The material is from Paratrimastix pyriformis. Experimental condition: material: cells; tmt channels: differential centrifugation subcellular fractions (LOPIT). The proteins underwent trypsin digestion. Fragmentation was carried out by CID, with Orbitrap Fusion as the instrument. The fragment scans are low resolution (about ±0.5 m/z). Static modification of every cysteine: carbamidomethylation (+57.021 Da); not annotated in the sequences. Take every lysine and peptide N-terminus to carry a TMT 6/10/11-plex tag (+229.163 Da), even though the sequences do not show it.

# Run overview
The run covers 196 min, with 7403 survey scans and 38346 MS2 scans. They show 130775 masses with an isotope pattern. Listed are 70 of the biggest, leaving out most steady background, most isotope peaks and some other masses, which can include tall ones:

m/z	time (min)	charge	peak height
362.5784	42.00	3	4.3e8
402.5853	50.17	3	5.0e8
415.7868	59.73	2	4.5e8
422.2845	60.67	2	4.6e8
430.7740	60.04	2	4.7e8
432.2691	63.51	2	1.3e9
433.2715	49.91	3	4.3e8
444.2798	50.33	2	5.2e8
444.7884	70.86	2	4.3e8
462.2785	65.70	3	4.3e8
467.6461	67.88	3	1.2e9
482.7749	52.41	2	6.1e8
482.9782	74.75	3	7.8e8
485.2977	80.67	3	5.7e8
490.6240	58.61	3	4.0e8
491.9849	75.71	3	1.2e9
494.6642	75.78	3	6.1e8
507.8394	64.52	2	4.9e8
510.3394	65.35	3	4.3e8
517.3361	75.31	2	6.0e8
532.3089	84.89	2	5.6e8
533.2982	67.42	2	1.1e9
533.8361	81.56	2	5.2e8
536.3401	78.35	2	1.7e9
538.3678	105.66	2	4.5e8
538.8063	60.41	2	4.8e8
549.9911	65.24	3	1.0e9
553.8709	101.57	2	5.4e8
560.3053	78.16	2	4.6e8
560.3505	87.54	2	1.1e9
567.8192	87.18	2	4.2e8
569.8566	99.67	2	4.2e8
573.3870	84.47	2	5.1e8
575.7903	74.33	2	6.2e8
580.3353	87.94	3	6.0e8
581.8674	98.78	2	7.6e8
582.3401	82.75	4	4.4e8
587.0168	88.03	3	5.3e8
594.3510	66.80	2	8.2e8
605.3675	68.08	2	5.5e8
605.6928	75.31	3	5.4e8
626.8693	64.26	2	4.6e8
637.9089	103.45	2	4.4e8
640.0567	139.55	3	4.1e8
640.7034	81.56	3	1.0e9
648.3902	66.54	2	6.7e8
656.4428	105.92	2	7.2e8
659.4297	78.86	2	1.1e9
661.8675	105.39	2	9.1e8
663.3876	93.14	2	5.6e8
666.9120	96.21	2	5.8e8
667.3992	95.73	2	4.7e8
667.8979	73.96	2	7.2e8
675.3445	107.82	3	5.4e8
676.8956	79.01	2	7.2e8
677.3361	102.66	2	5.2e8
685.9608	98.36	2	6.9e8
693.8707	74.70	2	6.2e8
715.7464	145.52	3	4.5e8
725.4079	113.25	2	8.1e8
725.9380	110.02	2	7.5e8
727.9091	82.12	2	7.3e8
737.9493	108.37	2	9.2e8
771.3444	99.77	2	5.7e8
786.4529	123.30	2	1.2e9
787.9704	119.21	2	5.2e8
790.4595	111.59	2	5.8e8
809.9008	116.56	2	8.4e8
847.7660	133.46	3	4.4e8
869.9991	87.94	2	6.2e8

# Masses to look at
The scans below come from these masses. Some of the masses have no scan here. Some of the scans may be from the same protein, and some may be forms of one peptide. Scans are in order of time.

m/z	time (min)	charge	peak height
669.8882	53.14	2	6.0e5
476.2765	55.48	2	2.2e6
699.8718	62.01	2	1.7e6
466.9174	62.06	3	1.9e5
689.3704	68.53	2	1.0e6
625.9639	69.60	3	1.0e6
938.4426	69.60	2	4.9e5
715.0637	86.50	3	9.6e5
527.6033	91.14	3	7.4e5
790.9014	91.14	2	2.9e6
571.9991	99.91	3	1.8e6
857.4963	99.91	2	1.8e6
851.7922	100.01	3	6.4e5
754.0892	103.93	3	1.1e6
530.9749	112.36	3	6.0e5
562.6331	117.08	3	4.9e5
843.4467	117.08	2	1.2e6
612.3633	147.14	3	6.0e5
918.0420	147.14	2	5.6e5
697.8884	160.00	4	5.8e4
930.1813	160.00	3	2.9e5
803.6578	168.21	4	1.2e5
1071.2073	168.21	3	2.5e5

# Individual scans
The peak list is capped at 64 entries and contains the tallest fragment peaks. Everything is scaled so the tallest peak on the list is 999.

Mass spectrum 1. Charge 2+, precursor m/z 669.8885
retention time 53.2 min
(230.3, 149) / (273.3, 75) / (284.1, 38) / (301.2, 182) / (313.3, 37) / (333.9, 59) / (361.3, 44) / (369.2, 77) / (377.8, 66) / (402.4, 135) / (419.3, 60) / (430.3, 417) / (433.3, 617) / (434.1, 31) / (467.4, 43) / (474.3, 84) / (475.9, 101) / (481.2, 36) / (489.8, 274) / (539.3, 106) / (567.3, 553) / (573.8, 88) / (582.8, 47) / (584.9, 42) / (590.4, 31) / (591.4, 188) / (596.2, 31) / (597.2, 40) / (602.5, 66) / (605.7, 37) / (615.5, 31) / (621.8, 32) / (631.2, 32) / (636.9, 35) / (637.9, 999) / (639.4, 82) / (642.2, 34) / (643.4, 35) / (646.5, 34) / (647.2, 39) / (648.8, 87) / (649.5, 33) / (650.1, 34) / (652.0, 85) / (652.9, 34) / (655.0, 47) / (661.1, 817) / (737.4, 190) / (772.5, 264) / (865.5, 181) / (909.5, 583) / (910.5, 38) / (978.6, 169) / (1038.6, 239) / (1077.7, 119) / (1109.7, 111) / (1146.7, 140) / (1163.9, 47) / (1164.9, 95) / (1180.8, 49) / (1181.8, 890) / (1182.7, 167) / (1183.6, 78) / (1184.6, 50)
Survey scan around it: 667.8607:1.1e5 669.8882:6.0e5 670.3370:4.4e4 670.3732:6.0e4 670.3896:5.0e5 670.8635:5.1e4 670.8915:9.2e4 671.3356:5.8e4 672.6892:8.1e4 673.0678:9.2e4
Fragment annotation: 661.1 precursor-18(2+), 909.5 y6, 567.3 y4, 430.3 y3 or b2, 772.5 b4, 1038.6 y7, 301.2 b1, 1146.7 b7-18, 402.4 a2, 273.3 a1, 910.5 y6 M+1
Ranking:
* AEWRHRVR - very low, 30%

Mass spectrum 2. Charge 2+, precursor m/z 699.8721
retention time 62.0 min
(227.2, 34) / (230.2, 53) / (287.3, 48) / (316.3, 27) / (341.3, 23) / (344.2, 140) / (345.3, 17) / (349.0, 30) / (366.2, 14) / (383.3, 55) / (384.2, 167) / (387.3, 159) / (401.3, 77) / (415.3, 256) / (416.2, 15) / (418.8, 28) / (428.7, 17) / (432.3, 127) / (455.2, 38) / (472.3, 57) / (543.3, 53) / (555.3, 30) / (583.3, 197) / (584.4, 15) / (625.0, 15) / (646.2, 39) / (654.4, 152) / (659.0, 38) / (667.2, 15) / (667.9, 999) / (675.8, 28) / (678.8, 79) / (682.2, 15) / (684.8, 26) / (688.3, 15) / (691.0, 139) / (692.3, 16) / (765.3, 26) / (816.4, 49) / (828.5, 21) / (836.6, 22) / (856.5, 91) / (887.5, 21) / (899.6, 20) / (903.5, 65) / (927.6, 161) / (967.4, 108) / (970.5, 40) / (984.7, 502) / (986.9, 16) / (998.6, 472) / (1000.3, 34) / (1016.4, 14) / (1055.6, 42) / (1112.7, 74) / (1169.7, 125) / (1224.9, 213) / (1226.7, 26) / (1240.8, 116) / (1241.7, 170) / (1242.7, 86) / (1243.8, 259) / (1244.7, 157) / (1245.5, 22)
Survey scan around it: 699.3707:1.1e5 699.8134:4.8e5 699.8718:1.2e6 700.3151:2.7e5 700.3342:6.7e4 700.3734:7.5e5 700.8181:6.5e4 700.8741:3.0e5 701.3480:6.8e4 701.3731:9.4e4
Fragment annotation: 984.7 y9, 998.6 b9, 415.3 b3, 1224.9 b11, 583.3 b5, 384.2 y3-17, 927.6 b8, 387.3 a3, 344.2 b2, 691.0 precursor-18(2+), 967.4 y9-17, 856.5 b7, 401.3 y3, 1112.7 y11, 472.3 y4, 383.3 y3-18, 543.3 y5, 816.4 y7, 1055.6 y10, 970.5 a9, 555.3 a5, 316.3 a2, 887.5 y8, 828.5 a7, 899.6 a8, 416.2 b3 M+1, 584.4 b5 M+1
Ranking:
* GGAPALCAAPER - high, 99%

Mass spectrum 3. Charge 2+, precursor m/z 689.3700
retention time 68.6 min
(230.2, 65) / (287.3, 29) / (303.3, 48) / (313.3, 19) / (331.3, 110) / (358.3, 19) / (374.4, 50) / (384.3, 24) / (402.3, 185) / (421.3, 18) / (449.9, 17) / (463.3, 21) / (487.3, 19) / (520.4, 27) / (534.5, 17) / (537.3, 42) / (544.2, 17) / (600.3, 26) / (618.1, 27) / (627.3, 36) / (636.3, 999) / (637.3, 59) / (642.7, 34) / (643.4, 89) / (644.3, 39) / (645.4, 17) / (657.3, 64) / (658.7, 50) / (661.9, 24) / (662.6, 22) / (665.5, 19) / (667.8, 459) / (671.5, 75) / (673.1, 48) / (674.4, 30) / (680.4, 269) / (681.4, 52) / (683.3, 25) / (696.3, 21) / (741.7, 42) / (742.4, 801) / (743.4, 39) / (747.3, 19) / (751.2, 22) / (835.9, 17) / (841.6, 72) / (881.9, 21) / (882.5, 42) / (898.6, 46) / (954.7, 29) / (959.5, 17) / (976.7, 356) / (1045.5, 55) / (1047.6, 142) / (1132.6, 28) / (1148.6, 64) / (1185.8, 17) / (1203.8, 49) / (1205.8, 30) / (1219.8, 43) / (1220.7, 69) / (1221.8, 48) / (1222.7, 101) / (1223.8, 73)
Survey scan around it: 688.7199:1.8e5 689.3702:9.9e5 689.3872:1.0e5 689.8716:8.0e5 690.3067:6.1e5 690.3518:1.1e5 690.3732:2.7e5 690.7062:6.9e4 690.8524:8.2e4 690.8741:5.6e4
Fragment annotation: 636.3 y6, 742.4 b5, 976.7 y9, 680.4 precursor-18(2+), 402.3 b2, 1047.6 y10, 331.3 b1, 841.6 b6, 637.3 y6 M+1, 1045.5 b8, 374.4 a2, 1203.8 b10, 303.3 a1, 898.6 b7, 537.3 y5, 743.4 b5 M+1, 627.3 b4, 1132.6 b9, 520.4 y5-17, 384.3 b2-18, 463.3 y4-17
Ranking:
* TAPQDVGFSAR - high, 99%

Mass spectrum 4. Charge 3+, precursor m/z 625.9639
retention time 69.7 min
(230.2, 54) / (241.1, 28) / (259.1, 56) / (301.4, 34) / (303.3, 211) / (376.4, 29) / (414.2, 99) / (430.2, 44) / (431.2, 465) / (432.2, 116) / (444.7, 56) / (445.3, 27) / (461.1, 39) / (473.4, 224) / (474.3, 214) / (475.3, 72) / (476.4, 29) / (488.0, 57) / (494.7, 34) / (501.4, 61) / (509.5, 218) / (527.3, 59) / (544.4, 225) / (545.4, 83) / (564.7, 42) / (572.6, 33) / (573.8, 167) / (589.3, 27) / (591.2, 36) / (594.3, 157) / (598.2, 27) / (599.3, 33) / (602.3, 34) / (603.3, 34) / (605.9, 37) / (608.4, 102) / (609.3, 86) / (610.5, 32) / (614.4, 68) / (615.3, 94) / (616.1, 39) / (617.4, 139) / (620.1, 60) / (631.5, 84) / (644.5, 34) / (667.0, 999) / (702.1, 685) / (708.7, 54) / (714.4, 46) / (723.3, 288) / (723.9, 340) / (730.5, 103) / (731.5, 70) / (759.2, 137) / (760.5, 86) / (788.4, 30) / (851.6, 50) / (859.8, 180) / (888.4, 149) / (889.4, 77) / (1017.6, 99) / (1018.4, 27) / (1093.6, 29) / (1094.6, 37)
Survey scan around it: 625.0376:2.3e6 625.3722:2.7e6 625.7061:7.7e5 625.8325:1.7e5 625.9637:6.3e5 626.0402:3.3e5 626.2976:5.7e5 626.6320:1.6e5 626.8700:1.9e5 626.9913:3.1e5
Fragment annotation: 667.0 b10(2+), 431.2 y3, 723.3 b11(2+), 544.4 y4, 473.4 a3, 509.5 b7(2+), 303.3 y2, 573.8 b8(2+), 888.4 b6, 759.2 b5, 432.2 y3 M+1, 730.5 y6, 414.2 y3-17, 1017.6 b7, 615.3 y5, 631.5 b9(2+), 545.4 y4 M+1, 889.4 b6 M+1, 501.4 b3, 527.3 y4-17, 851.6 b13(2+), 616.1 y5 M+1, 301.4 b1, 494.7 y8(2+), 788.4 y13(2+)
Ranking:
* AEAEEEEEDALQQR - high, 99%

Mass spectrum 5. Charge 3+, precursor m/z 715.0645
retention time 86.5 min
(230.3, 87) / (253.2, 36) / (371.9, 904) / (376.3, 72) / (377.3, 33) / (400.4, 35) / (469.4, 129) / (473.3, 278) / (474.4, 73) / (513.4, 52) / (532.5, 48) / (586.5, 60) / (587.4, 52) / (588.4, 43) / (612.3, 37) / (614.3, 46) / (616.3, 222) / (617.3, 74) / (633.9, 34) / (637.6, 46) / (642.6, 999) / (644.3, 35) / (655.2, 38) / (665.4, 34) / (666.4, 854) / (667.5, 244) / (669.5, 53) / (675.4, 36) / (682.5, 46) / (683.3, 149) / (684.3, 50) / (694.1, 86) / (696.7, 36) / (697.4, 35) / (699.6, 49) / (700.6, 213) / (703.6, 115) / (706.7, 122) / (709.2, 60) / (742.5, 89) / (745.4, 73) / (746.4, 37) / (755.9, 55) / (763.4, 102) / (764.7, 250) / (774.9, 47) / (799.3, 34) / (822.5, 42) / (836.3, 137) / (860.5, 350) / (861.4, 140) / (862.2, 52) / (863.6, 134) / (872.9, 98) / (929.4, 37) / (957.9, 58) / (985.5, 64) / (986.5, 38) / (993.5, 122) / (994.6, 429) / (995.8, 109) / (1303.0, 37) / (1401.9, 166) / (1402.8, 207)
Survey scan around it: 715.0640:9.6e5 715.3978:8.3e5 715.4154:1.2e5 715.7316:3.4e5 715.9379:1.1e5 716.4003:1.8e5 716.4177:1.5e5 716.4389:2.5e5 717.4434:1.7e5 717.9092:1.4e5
Fragment annotation: 642.6 y9(2+), 371.9 y4(2+), 860.5 b6, 473.3 y2, 764.7 y11(2+), 616.3 b4, 861.4 b6 M+1, 836.3 b13(2+), 863.6 y13-18(2+), 872.9 y13(2+), 742.5 y4, 617.3 b4 M+1, 474.4 y2 M+1, 745.4 b5, 376.3 y1, 746.4 b5 M+1
Ranking:
* GLTDEDGQQLDLRPK - high, 99%

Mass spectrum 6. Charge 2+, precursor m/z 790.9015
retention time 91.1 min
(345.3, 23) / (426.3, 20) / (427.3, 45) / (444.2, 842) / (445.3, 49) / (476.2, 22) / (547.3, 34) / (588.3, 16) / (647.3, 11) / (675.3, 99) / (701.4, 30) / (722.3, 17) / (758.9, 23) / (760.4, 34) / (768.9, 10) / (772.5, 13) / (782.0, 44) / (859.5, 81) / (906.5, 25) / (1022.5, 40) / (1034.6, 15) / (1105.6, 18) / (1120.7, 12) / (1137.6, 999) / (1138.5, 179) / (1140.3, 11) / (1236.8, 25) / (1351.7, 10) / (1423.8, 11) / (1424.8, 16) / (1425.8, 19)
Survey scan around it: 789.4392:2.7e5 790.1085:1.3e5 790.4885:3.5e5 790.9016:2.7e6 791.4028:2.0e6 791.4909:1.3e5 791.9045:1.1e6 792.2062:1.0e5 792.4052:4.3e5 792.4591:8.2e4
Fragment annotation: 1137.6 b8, 444.2 y4, 1138.5 b8 M+1, 675.3 b4, 859.5 b6, 445.3 y4 M+1, 427.3 y4-17, 782.0 precursor-18(2+), 1022.5 b7, 760.4 a5, 547.3 b3, 1236.8 y11, 906.5 y8, 345.3 b1, 476.2 b2, 426.3 y4-18
Ranking:
* DMAQLAYDPATR - high, 99%

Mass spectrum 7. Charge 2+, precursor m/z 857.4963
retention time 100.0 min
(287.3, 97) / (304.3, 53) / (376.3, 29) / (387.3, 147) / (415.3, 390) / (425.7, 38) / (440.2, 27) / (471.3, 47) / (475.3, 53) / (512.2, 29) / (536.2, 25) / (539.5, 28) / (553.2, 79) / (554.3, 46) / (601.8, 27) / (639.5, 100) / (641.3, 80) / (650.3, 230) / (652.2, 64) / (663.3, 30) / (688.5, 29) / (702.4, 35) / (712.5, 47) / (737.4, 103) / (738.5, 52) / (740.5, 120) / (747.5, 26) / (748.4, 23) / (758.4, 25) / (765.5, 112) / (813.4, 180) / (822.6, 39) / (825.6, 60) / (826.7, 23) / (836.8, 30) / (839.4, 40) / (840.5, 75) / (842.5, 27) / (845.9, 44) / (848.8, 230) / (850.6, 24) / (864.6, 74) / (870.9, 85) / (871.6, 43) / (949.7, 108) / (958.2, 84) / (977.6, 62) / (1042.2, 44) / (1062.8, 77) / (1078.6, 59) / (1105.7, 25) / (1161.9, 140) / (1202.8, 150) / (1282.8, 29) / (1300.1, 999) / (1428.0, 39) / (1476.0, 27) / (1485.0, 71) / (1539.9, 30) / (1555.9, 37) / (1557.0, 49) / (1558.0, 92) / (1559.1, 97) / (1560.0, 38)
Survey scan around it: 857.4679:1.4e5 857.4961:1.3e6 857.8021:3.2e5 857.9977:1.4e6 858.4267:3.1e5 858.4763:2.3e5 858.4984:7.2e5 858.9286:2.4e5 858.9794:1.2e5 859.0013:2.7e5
Fragment annotation: 1300.1 y11, 415.3 b2, 650.3 y11(2+), 848.8 precursor-18(2+), 1202.8 y10, 387.3 a2, 1161.9 b9, 765.5 y6, 949.7 b7, 737.4 b5, 287.3 b1, 553.2 y4, 1062.8 b8, 864.6 y7, 977.6 y8, 738.5 b5 M+1, 822.6 a6, 1428.0 y12, 1539.9 b12, 1282.8 y11-17, 512.2 b3, 747.5 y6-18, 1105.7 y9, 850.6 b6
Ranking:
* GQPPQIVLVSQYR - high, 99%

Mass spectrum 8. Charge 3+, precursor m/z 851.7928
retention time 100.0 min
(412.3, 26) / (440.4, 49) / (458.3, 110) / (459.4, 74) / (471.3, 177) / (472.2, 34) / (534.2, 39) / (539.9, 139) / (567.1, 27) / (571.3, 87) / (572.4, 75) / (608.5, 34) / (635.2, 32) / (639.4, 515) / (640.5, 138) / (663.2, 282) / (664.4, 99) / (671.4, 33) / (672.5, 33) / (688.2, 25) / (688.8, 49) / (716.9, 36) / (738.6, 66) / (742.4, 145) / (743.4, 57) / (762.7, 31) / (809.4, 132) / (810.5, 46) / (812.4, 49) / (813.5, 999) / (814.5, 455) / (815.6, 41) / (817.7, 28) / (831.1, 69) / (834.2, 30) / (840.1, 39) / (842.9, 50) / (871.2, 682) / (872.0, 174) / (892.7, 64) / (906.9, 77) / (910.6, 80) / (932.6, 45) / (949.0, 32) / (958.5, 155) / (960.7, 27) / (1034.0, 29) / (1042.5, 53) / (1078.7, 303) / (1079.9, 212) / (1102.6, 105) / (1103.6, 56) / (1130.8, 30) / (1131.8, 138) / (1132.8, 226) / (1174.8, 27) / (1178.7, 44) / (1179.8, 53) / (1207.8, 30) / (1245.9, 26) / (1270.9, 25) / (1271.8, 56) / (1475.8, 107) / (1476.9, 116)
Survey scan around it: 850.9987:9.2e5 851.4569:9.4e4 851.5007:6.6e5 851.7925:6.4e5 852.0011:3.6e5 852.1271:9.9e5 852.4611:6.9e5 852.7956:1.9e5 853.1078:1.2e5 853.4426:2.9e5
Fragment annotation: 813.5 b7, 871.2 y19(2+), 639.4 y6, 814.5 b7 M+1, 1078.7 y11, 1079.9 y11 M+1, 471.3 y4, 958.5 b20(2+), 742.4 b6, 539.9 y11(2+), 640.5 y6 M+1, 809.4 y8, 1476.9 b15 M+1, 1475.8 b15, 910.6 b8 or y9, 738.6 b15(2+), 743.4 b6 M+1, 810.5 y8 M+1, 1178.7 b12, 716.9 y15(2+), 472.2 y4 M+1, 671.4 b5, 949.0 b20-18(2+), 1207.8 y12, 1034.0 y23(2+)
Ranking:
* GAEALAAPPGGGPAEPATGLPAPAQR - fairly high, 90%

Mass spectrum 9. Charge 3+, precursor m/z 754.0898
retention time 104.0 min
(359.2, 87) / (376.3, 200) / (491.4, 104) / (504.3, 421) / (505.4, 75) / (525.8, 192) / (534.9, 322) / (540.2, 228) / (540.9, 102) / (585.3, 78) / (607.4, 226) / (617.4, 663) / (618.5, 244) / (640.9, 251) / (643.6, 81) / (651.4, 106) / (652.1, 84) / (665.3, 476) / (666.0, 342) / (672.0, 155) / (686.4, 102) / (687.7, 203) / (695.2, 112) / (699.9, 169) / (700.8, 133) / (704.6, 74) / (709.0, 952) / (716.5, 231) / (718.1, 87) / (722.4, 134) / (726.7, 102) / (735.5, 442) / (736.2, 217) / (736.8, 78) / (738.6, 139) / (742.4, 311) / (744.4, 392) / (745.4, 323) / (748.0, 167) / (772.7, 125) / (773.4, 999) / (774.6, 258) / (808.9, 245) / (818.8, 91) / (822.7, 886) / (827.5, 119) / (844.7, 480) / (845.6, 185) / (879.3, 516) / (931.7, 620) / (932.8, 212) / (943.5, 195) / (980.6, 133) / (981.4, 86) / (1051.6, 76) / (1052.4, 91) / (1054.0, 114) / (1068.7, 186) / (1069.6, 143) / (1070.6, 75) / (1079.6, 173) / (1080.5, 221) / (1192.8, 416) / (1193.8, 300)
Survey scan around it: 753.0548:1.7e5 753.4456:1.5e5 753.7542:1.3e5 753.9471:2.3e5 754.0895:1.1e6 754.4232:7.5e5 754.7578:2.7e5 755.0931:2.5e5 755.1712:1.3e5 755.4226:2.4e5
Fragment annotation: 773.4 y5, 709.0 b10(2+), 822.7 b13(2+), 617.4 y3, 931.7 y7, 879.3 b14(2+), 844.7 y6, 665.3 b9(2+), 735.5 b11-18(2+), 504.3 y2, 1192.8 b8, 744.4 b11(2+), 534.9 y8(2+), 1193.8 b8 M+1, 774.6 y5 M+1, 640.9 y10(2+), 618.5 y3 M+1, 716.5 y4, 607.4 b3, 932.8 y7 M+1, 376.3 y1, 1068.7 y8, 845.6 y6 M+1, 1079.6 b7, 1069.6 y8 M+1, 980.6 b6, 827.5 y13(2+) or y6-17, 359.2 y1-17 or y4(2+), 981.4 b6 M+1, 505.4 y2 M+1
Ranking:
* VYDCVNVLHSAGVIQK - high, 99%

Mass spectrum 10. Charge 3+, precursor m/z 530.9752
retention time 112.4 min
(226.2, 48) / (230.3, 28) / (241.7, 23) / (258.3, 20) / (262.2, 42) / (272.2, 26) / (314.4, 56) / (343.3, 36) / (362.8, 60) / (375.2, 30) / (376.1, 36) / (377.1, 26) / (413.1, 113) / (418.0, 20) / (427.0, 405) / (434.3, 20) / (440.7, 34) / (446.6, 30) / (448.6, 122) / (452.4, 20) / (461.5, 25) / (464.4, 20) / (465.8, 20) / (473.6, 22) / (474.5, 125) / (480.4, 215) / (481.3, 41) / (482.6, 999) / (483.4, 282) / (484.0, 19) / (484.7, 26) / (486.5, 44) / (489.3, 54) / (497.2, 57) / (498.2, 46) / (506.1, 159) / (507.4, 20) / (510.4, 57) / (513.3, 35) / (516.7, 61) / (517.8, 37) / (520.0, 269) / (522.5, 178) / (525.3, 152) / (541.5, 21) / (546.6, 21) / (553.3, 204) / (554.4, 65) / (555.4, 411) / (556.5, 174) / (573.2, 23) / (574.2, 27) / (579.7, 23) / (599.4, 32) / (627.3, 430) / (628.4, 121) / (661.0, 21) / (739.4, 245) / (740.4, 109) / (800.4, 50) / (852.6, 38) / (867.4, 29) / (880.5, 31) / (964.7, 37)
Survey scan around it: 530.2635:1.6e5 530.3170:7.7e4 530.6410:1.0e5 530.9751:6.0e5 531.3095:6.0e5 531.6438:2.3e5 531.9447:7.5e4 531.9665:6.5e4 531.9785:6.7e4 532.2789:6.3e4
Fragment annotation: 482.6 y8(2+), 627.3 b3, 555.4 b7(2+), 427.0 b5(2+), 520.0 b6(2+), 739.4 y6, 480.4 b2, 553.3 y5, 474.5 y8-17(2+), 628.4 b3 M+1, 740.4 y6 M+1, 554.4 y5 M+1, 481.3 b2 M+1, 852.6 b5, 343.3 b1, 599.4 a3, 867.4 y7, 272.2 y2
Ranking:
* LHFPQWAPLPR - high, 99%

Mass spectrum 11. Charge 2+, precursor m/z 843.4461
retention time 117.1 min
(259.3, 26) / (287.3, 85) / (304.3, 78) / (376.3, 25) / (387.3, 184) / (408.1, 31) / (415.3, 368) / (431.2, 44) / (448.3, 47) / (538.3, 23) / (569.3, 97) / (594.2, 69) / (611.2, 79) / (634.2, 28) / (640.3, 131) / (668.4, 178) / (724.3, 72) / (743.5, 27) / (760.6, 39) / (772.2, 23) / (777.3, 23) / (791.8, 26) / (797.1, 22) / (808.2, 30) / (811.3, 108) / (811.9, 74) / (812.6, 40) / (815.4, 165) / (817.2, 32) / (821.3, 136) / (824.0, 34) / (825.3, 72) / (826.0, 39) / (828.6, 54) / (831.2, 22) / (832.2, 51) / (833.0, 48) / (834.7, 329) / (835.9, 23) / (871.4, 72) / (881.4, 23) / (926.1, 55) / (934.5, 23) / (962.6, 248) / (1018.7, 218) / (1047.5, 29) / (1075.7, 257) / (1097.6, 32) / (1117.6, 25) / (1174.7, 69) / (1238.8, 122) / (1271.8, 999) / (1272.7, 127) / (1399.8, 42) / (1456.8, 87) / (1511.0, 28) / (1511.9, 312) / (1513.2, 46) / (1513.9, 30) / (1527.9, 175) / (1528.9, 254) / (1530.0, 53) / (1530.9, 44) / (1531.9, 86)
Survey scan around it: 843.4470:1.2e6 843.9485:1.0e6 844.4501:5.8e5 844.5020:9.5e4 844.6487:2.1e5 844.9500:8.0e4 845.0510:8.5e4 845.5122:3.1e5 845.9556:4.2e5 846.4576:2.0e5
Fragment annotation: 1271.8 y11, 415.3 b2, 834.7 precursor-18(2+), 1511.9 b12, 1075.7 b8, 962.6 b7, 1018.7 y8, 387.3 a2, 668.4 b5, 815.4 b6, 640.3 a5, 1272.7 y11 M+1, 1238.8 b9, 569.3 b4, 287.3 b1, 611.2 y5, 871.4 y7, 724.3 y6, 1174.7 y10, 594.2 y5-17, 448.3 y4, 431.2 y4-17, 1399.8 y12, 259.3 a1, 1117.6 y9, 934.5 a7
Ranking:
* GQPGVFFIYGTDR - high, 99%

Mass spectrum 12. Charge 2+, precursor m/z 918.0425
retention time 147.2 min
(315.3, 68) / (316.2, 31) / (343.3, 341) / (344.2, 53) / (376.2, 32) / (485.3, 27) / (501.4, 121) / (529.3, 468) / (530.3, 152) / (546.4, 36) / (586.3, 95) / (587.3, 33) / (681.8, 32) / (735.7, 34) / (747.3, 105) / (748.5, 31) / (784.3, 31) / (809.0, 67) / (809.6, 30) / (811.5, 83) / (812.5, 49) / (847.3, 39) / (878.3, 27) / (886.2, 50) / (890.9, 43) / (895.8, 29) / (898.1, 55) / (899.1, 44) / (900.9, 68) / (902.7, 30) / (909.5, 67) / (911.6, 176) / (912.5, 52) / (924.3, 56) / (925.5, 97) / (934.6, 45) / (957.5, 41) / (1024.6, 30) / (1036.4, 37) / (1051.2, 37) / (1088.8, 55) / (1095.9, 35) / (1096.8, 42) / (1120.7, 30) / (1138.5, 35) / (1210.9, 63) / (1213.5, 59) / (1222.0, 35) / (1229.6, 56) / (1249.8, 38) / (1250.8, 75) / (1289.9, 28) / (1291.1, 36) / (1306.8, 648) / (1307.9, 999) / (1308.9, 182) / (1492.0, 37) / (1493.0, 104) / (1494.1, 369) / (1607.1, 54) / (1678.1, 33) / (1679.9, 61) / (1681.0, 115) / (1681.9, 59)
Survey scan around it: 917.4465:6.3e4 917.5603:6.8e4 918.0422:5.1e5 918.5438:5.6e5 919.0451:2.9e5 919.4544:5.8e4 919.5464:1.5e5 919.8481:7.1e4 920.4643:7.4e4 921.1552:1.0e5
Fragment annotation: 1306.8 y13, 529.3 b2, 343.3 b1, 911.6 y8, 530.3 b2 M+1, 501.4 a2, 747.3 y14(2+), 1493.0 y14, 586.3 y5, 811.5 b6, 315.3 a1, 912.5 y8 M+1, 812.5 b6 M+1, 1249.8 b10, 587.3 y5 M+1, 1024.6 y9, 1120.7 b9, 1289.9 y13-17
Ranking:
* LWPGGALPVEQLGLR - high, 99%

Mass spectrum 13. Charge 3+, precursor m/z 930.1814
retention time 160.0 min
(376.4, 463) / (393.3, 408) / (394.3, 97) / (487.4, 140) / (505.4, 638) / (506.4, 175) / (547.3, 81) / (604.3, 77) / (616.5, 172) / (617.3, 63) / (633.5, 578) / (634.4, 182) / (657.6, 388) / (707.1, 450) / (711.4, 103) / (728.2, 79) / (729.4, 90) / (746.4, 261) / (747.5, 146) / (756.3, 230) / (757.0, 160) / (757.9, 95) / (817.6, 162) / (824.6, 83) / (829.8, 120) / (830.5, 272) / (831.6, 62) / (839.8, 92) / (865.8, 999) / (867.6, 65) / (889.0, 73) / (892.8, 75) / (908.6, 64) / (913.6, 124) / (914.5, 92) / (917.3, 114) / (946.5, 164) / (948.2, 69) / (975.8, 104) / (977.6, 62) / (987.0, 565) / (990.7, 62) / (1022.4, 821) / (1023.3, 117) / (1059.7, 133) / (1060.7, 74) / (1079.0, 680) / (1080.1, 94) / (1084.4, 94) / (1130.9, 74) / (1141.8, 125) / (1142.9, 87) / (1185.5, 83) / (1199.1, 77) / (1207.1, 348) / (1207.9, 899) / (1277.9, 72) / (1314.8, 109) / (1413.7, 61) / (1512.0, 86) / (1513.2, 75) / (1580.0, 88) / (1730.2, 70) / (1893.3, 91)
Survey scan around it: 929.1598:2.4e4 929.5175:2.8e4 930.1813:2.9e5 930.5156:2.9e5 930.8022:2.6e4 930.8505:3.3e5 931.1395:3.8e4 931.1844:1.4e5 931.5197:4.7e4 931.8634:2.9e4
Fragment annotation: 865.8 b15(2+), 1022.4 b18(2+), 1079.0 b19(2+), 505.4 y2, 633.5 y3, 987.0 b17(2+), 376.4 y1, 707.1 b12(2+), 393.3 b1, 657.6 b11(2+), 1207.1 b21(2+), 746.4 y4, 756.3 b13(2+), 634.4 y3 M+1, 506.4 y2 M+1, 616.5 a4 or y3-17, 946.5 y6, 817.6 y5, 747.5 y4 M+1, 487.4 y2-18, 1059.7 y7, 913.6 b7, 829.8 b14(2+) or y13-17(2+), 394.3 b1 M+1, 914.5 b7 M+1, 729.4 y4-17 or y11-18(2+), 1512.0 b13, 824.6 b6-18, 547.3 b3, 1130.9 y8, 1060.7 y7 M+1, 1277.9 y9, 977.6 b17-18(2+)
Ranking:
* YPGPPTANSQAVVFALEALQEK - high, 99%

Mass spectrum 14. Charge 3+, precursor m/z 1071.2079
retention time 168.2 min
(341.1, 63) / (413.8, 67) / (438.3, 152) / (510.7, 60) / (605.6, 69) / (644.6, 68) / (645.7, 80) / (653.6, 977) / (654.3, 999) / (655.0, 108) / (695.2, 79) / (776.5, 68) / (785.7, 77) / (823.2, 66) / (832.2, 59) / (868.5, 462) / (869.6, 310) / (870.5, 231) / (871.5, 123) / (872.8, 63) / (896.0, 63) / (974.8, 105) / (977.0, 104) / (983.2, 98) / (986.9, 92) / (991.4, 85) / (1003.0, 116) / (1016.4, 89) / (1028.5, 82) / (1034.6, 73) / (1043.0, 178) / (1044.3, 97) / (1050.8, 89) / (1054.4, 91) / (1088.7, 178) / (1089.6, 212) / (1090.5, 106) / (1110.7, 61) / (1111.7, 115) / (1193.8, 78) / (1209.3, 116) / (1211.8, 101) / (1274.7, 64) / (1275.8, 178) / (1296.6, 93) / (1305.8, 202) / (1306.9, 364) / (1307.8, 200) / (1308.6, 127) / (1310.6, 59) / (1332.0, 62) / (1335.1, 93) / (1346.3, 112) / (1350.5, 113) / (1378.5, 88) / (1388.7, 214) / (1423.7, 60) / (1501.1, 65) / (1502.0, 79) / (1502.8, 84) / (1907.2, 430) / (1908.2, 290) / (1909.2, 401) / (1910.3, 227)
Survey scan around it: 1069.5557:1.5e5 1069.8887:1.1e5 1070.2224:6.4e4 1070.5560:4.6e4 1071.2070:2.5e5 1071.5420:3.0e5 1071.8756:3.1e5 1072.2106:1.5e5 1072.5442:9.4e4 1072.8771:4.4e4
Fragment annotation: 653.6 y11(2+), 868.5 y7, 1907.2 b14, 869.6 y7 M+1, 1908.2 b14 M+1, 1305.8 y11, 1275.8 y21(2+), 1088.7 b8, 1111.7 y9, 1274.7 b9
Ranking:
* GLDFPDVDWILQYDPPQDPNVFVHR - fairly high, 85%

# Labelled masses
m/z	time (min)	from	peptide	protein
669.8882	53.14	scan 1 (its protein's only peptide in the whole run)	AEWRHRVR (only a guess)	Uncharacterized protein (A0ABQ8UMC3), if the peptide is right (rests on one peptide)
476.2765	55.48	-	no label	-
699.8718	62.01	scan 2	GGAPALCAAPER	DmX protein 2 (A0ABQ8UBZ1)
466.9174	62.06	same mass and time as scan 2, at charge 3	GGAPALCAAPER	DmX protein 2 (A0ABQ8UBZ1)
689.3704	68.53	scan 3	TAPQDVGFSAR	DmX protein 2 (A0ABQ8UBZ1)
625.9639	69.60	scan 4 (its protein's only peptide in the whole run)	AEAEEEEEDALQQR	Protein-S-isoprenylcysteine O-methyltransferase (A0ABQ8UPW8) (rests on one peptide)
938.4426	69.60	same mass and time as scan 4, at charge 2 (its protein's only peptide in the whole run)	AEAEEEEEDALQQR	Protein-S-isoprenylcysteine O-methyltransferase (A0ABQ8UPW8) (rests on one peptide)
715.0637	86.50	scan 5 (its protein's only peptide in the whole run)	GLTDEDGQQLDLRPK	Short-chain dehydrogenase (A0ABQ8UTU4) (rests on one peptide)
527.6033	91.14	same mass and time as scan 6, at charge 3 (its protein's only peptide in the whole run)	DMAQLAYDPATR	Coiled-coil domain-containing protein 22 homolog (A0ABQ8UIC3) (rests on one peptide)
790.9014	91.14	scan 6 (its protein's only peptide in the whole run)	DMAQLAYDPATR	Coiled-coil domain-containing protein 22 homolog (A0ABQ8UIC3) (rests on one peptide)
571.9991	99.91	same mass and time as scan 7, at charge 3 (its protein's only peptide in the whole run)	GQPPQIVLVSQYR	ADP-sugar pyrophosphatase (A0ABQ8UQL0) (rests on one peptide)
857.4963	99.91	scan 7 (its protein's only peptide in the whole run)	GQPPQIVLVSQYR	ADP-sugar pyrophosphatase (A0ABQ8UQL0) (rests on one peptide)
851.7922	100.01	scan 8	GAEALAAPPGGGPAEPATGLPAPAQR	DmX protein 2 (A0ABQ8UBZ1)
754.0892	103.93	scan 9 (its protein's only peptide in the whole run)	VYDCVNVLHSAGVIQK	Transcription factor Dp-1 (A0ABQ8ULR6) (rests on one peptide)
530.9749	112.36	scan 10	LHFPQWAPLPR	ATP-dependent RNA helicase (A0ABQ8UEX4)
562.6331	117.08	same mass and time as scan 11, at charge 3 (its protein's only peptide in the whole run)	GQPGVFFIYGTDR	Uncharacterized protein (A0ABQ8UC97) (rests on one peptide)
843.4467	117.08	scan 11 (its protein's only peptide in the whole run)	GQPGVFFIYGTDR	Uncharacterized protein (A0ABQ8UC97) (rests on one peptide)
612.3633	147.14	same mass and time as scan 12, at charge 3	LWPGGALPVEQLGLR	DmX protein 2 (A0ABQ8UBZ1)
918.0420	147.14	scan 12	LWPGGALPVEQLGLR	DmX protein 2 (A0ABQ8UBZ1)
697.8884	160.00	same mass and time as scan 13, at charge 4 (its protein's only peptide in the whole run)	YPGPPTANSQAVVFALEALQEK	Cep57 centrosome localisation domain-containing protein (A0ABQ8UQZ1) (rests on one peptide)
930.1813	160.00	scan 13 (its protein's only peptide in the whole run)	YPGPPTANSQAVVFALEALQEK	Cep57 centrosome localisation domain-containing protein (A0ABQ8UQZ1) (rests on one peptide)
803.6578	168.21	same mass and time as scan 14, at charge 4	GLDFPDVDWILQYDPPQDPNVFVHR	ATP-dependent RNA helicase (A0ABQ8UEX4)
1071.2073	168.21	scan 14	GLDFPDVDWILQYDPPQDPNVFVHR	ATP-dependent RNA helicase (A0ABQ8UEX4)

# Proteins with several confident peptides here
- Scans 2, 3, 8 and 12: 4 peptides of DmX protein 2 (PAPYR_9463, A0ABQ8UBZ1). These scans cover residues 522-547, 2617-2631, 2694-2704 and 3798-3809 of its 3948 residues.
- Scans 10 and 14: 2 peptides of ATP-dependent RNA helicase (PAPYR_9667, A0ABQ8UEX4). These scans cover residues 373-397 and 540-550 of its 845 residues.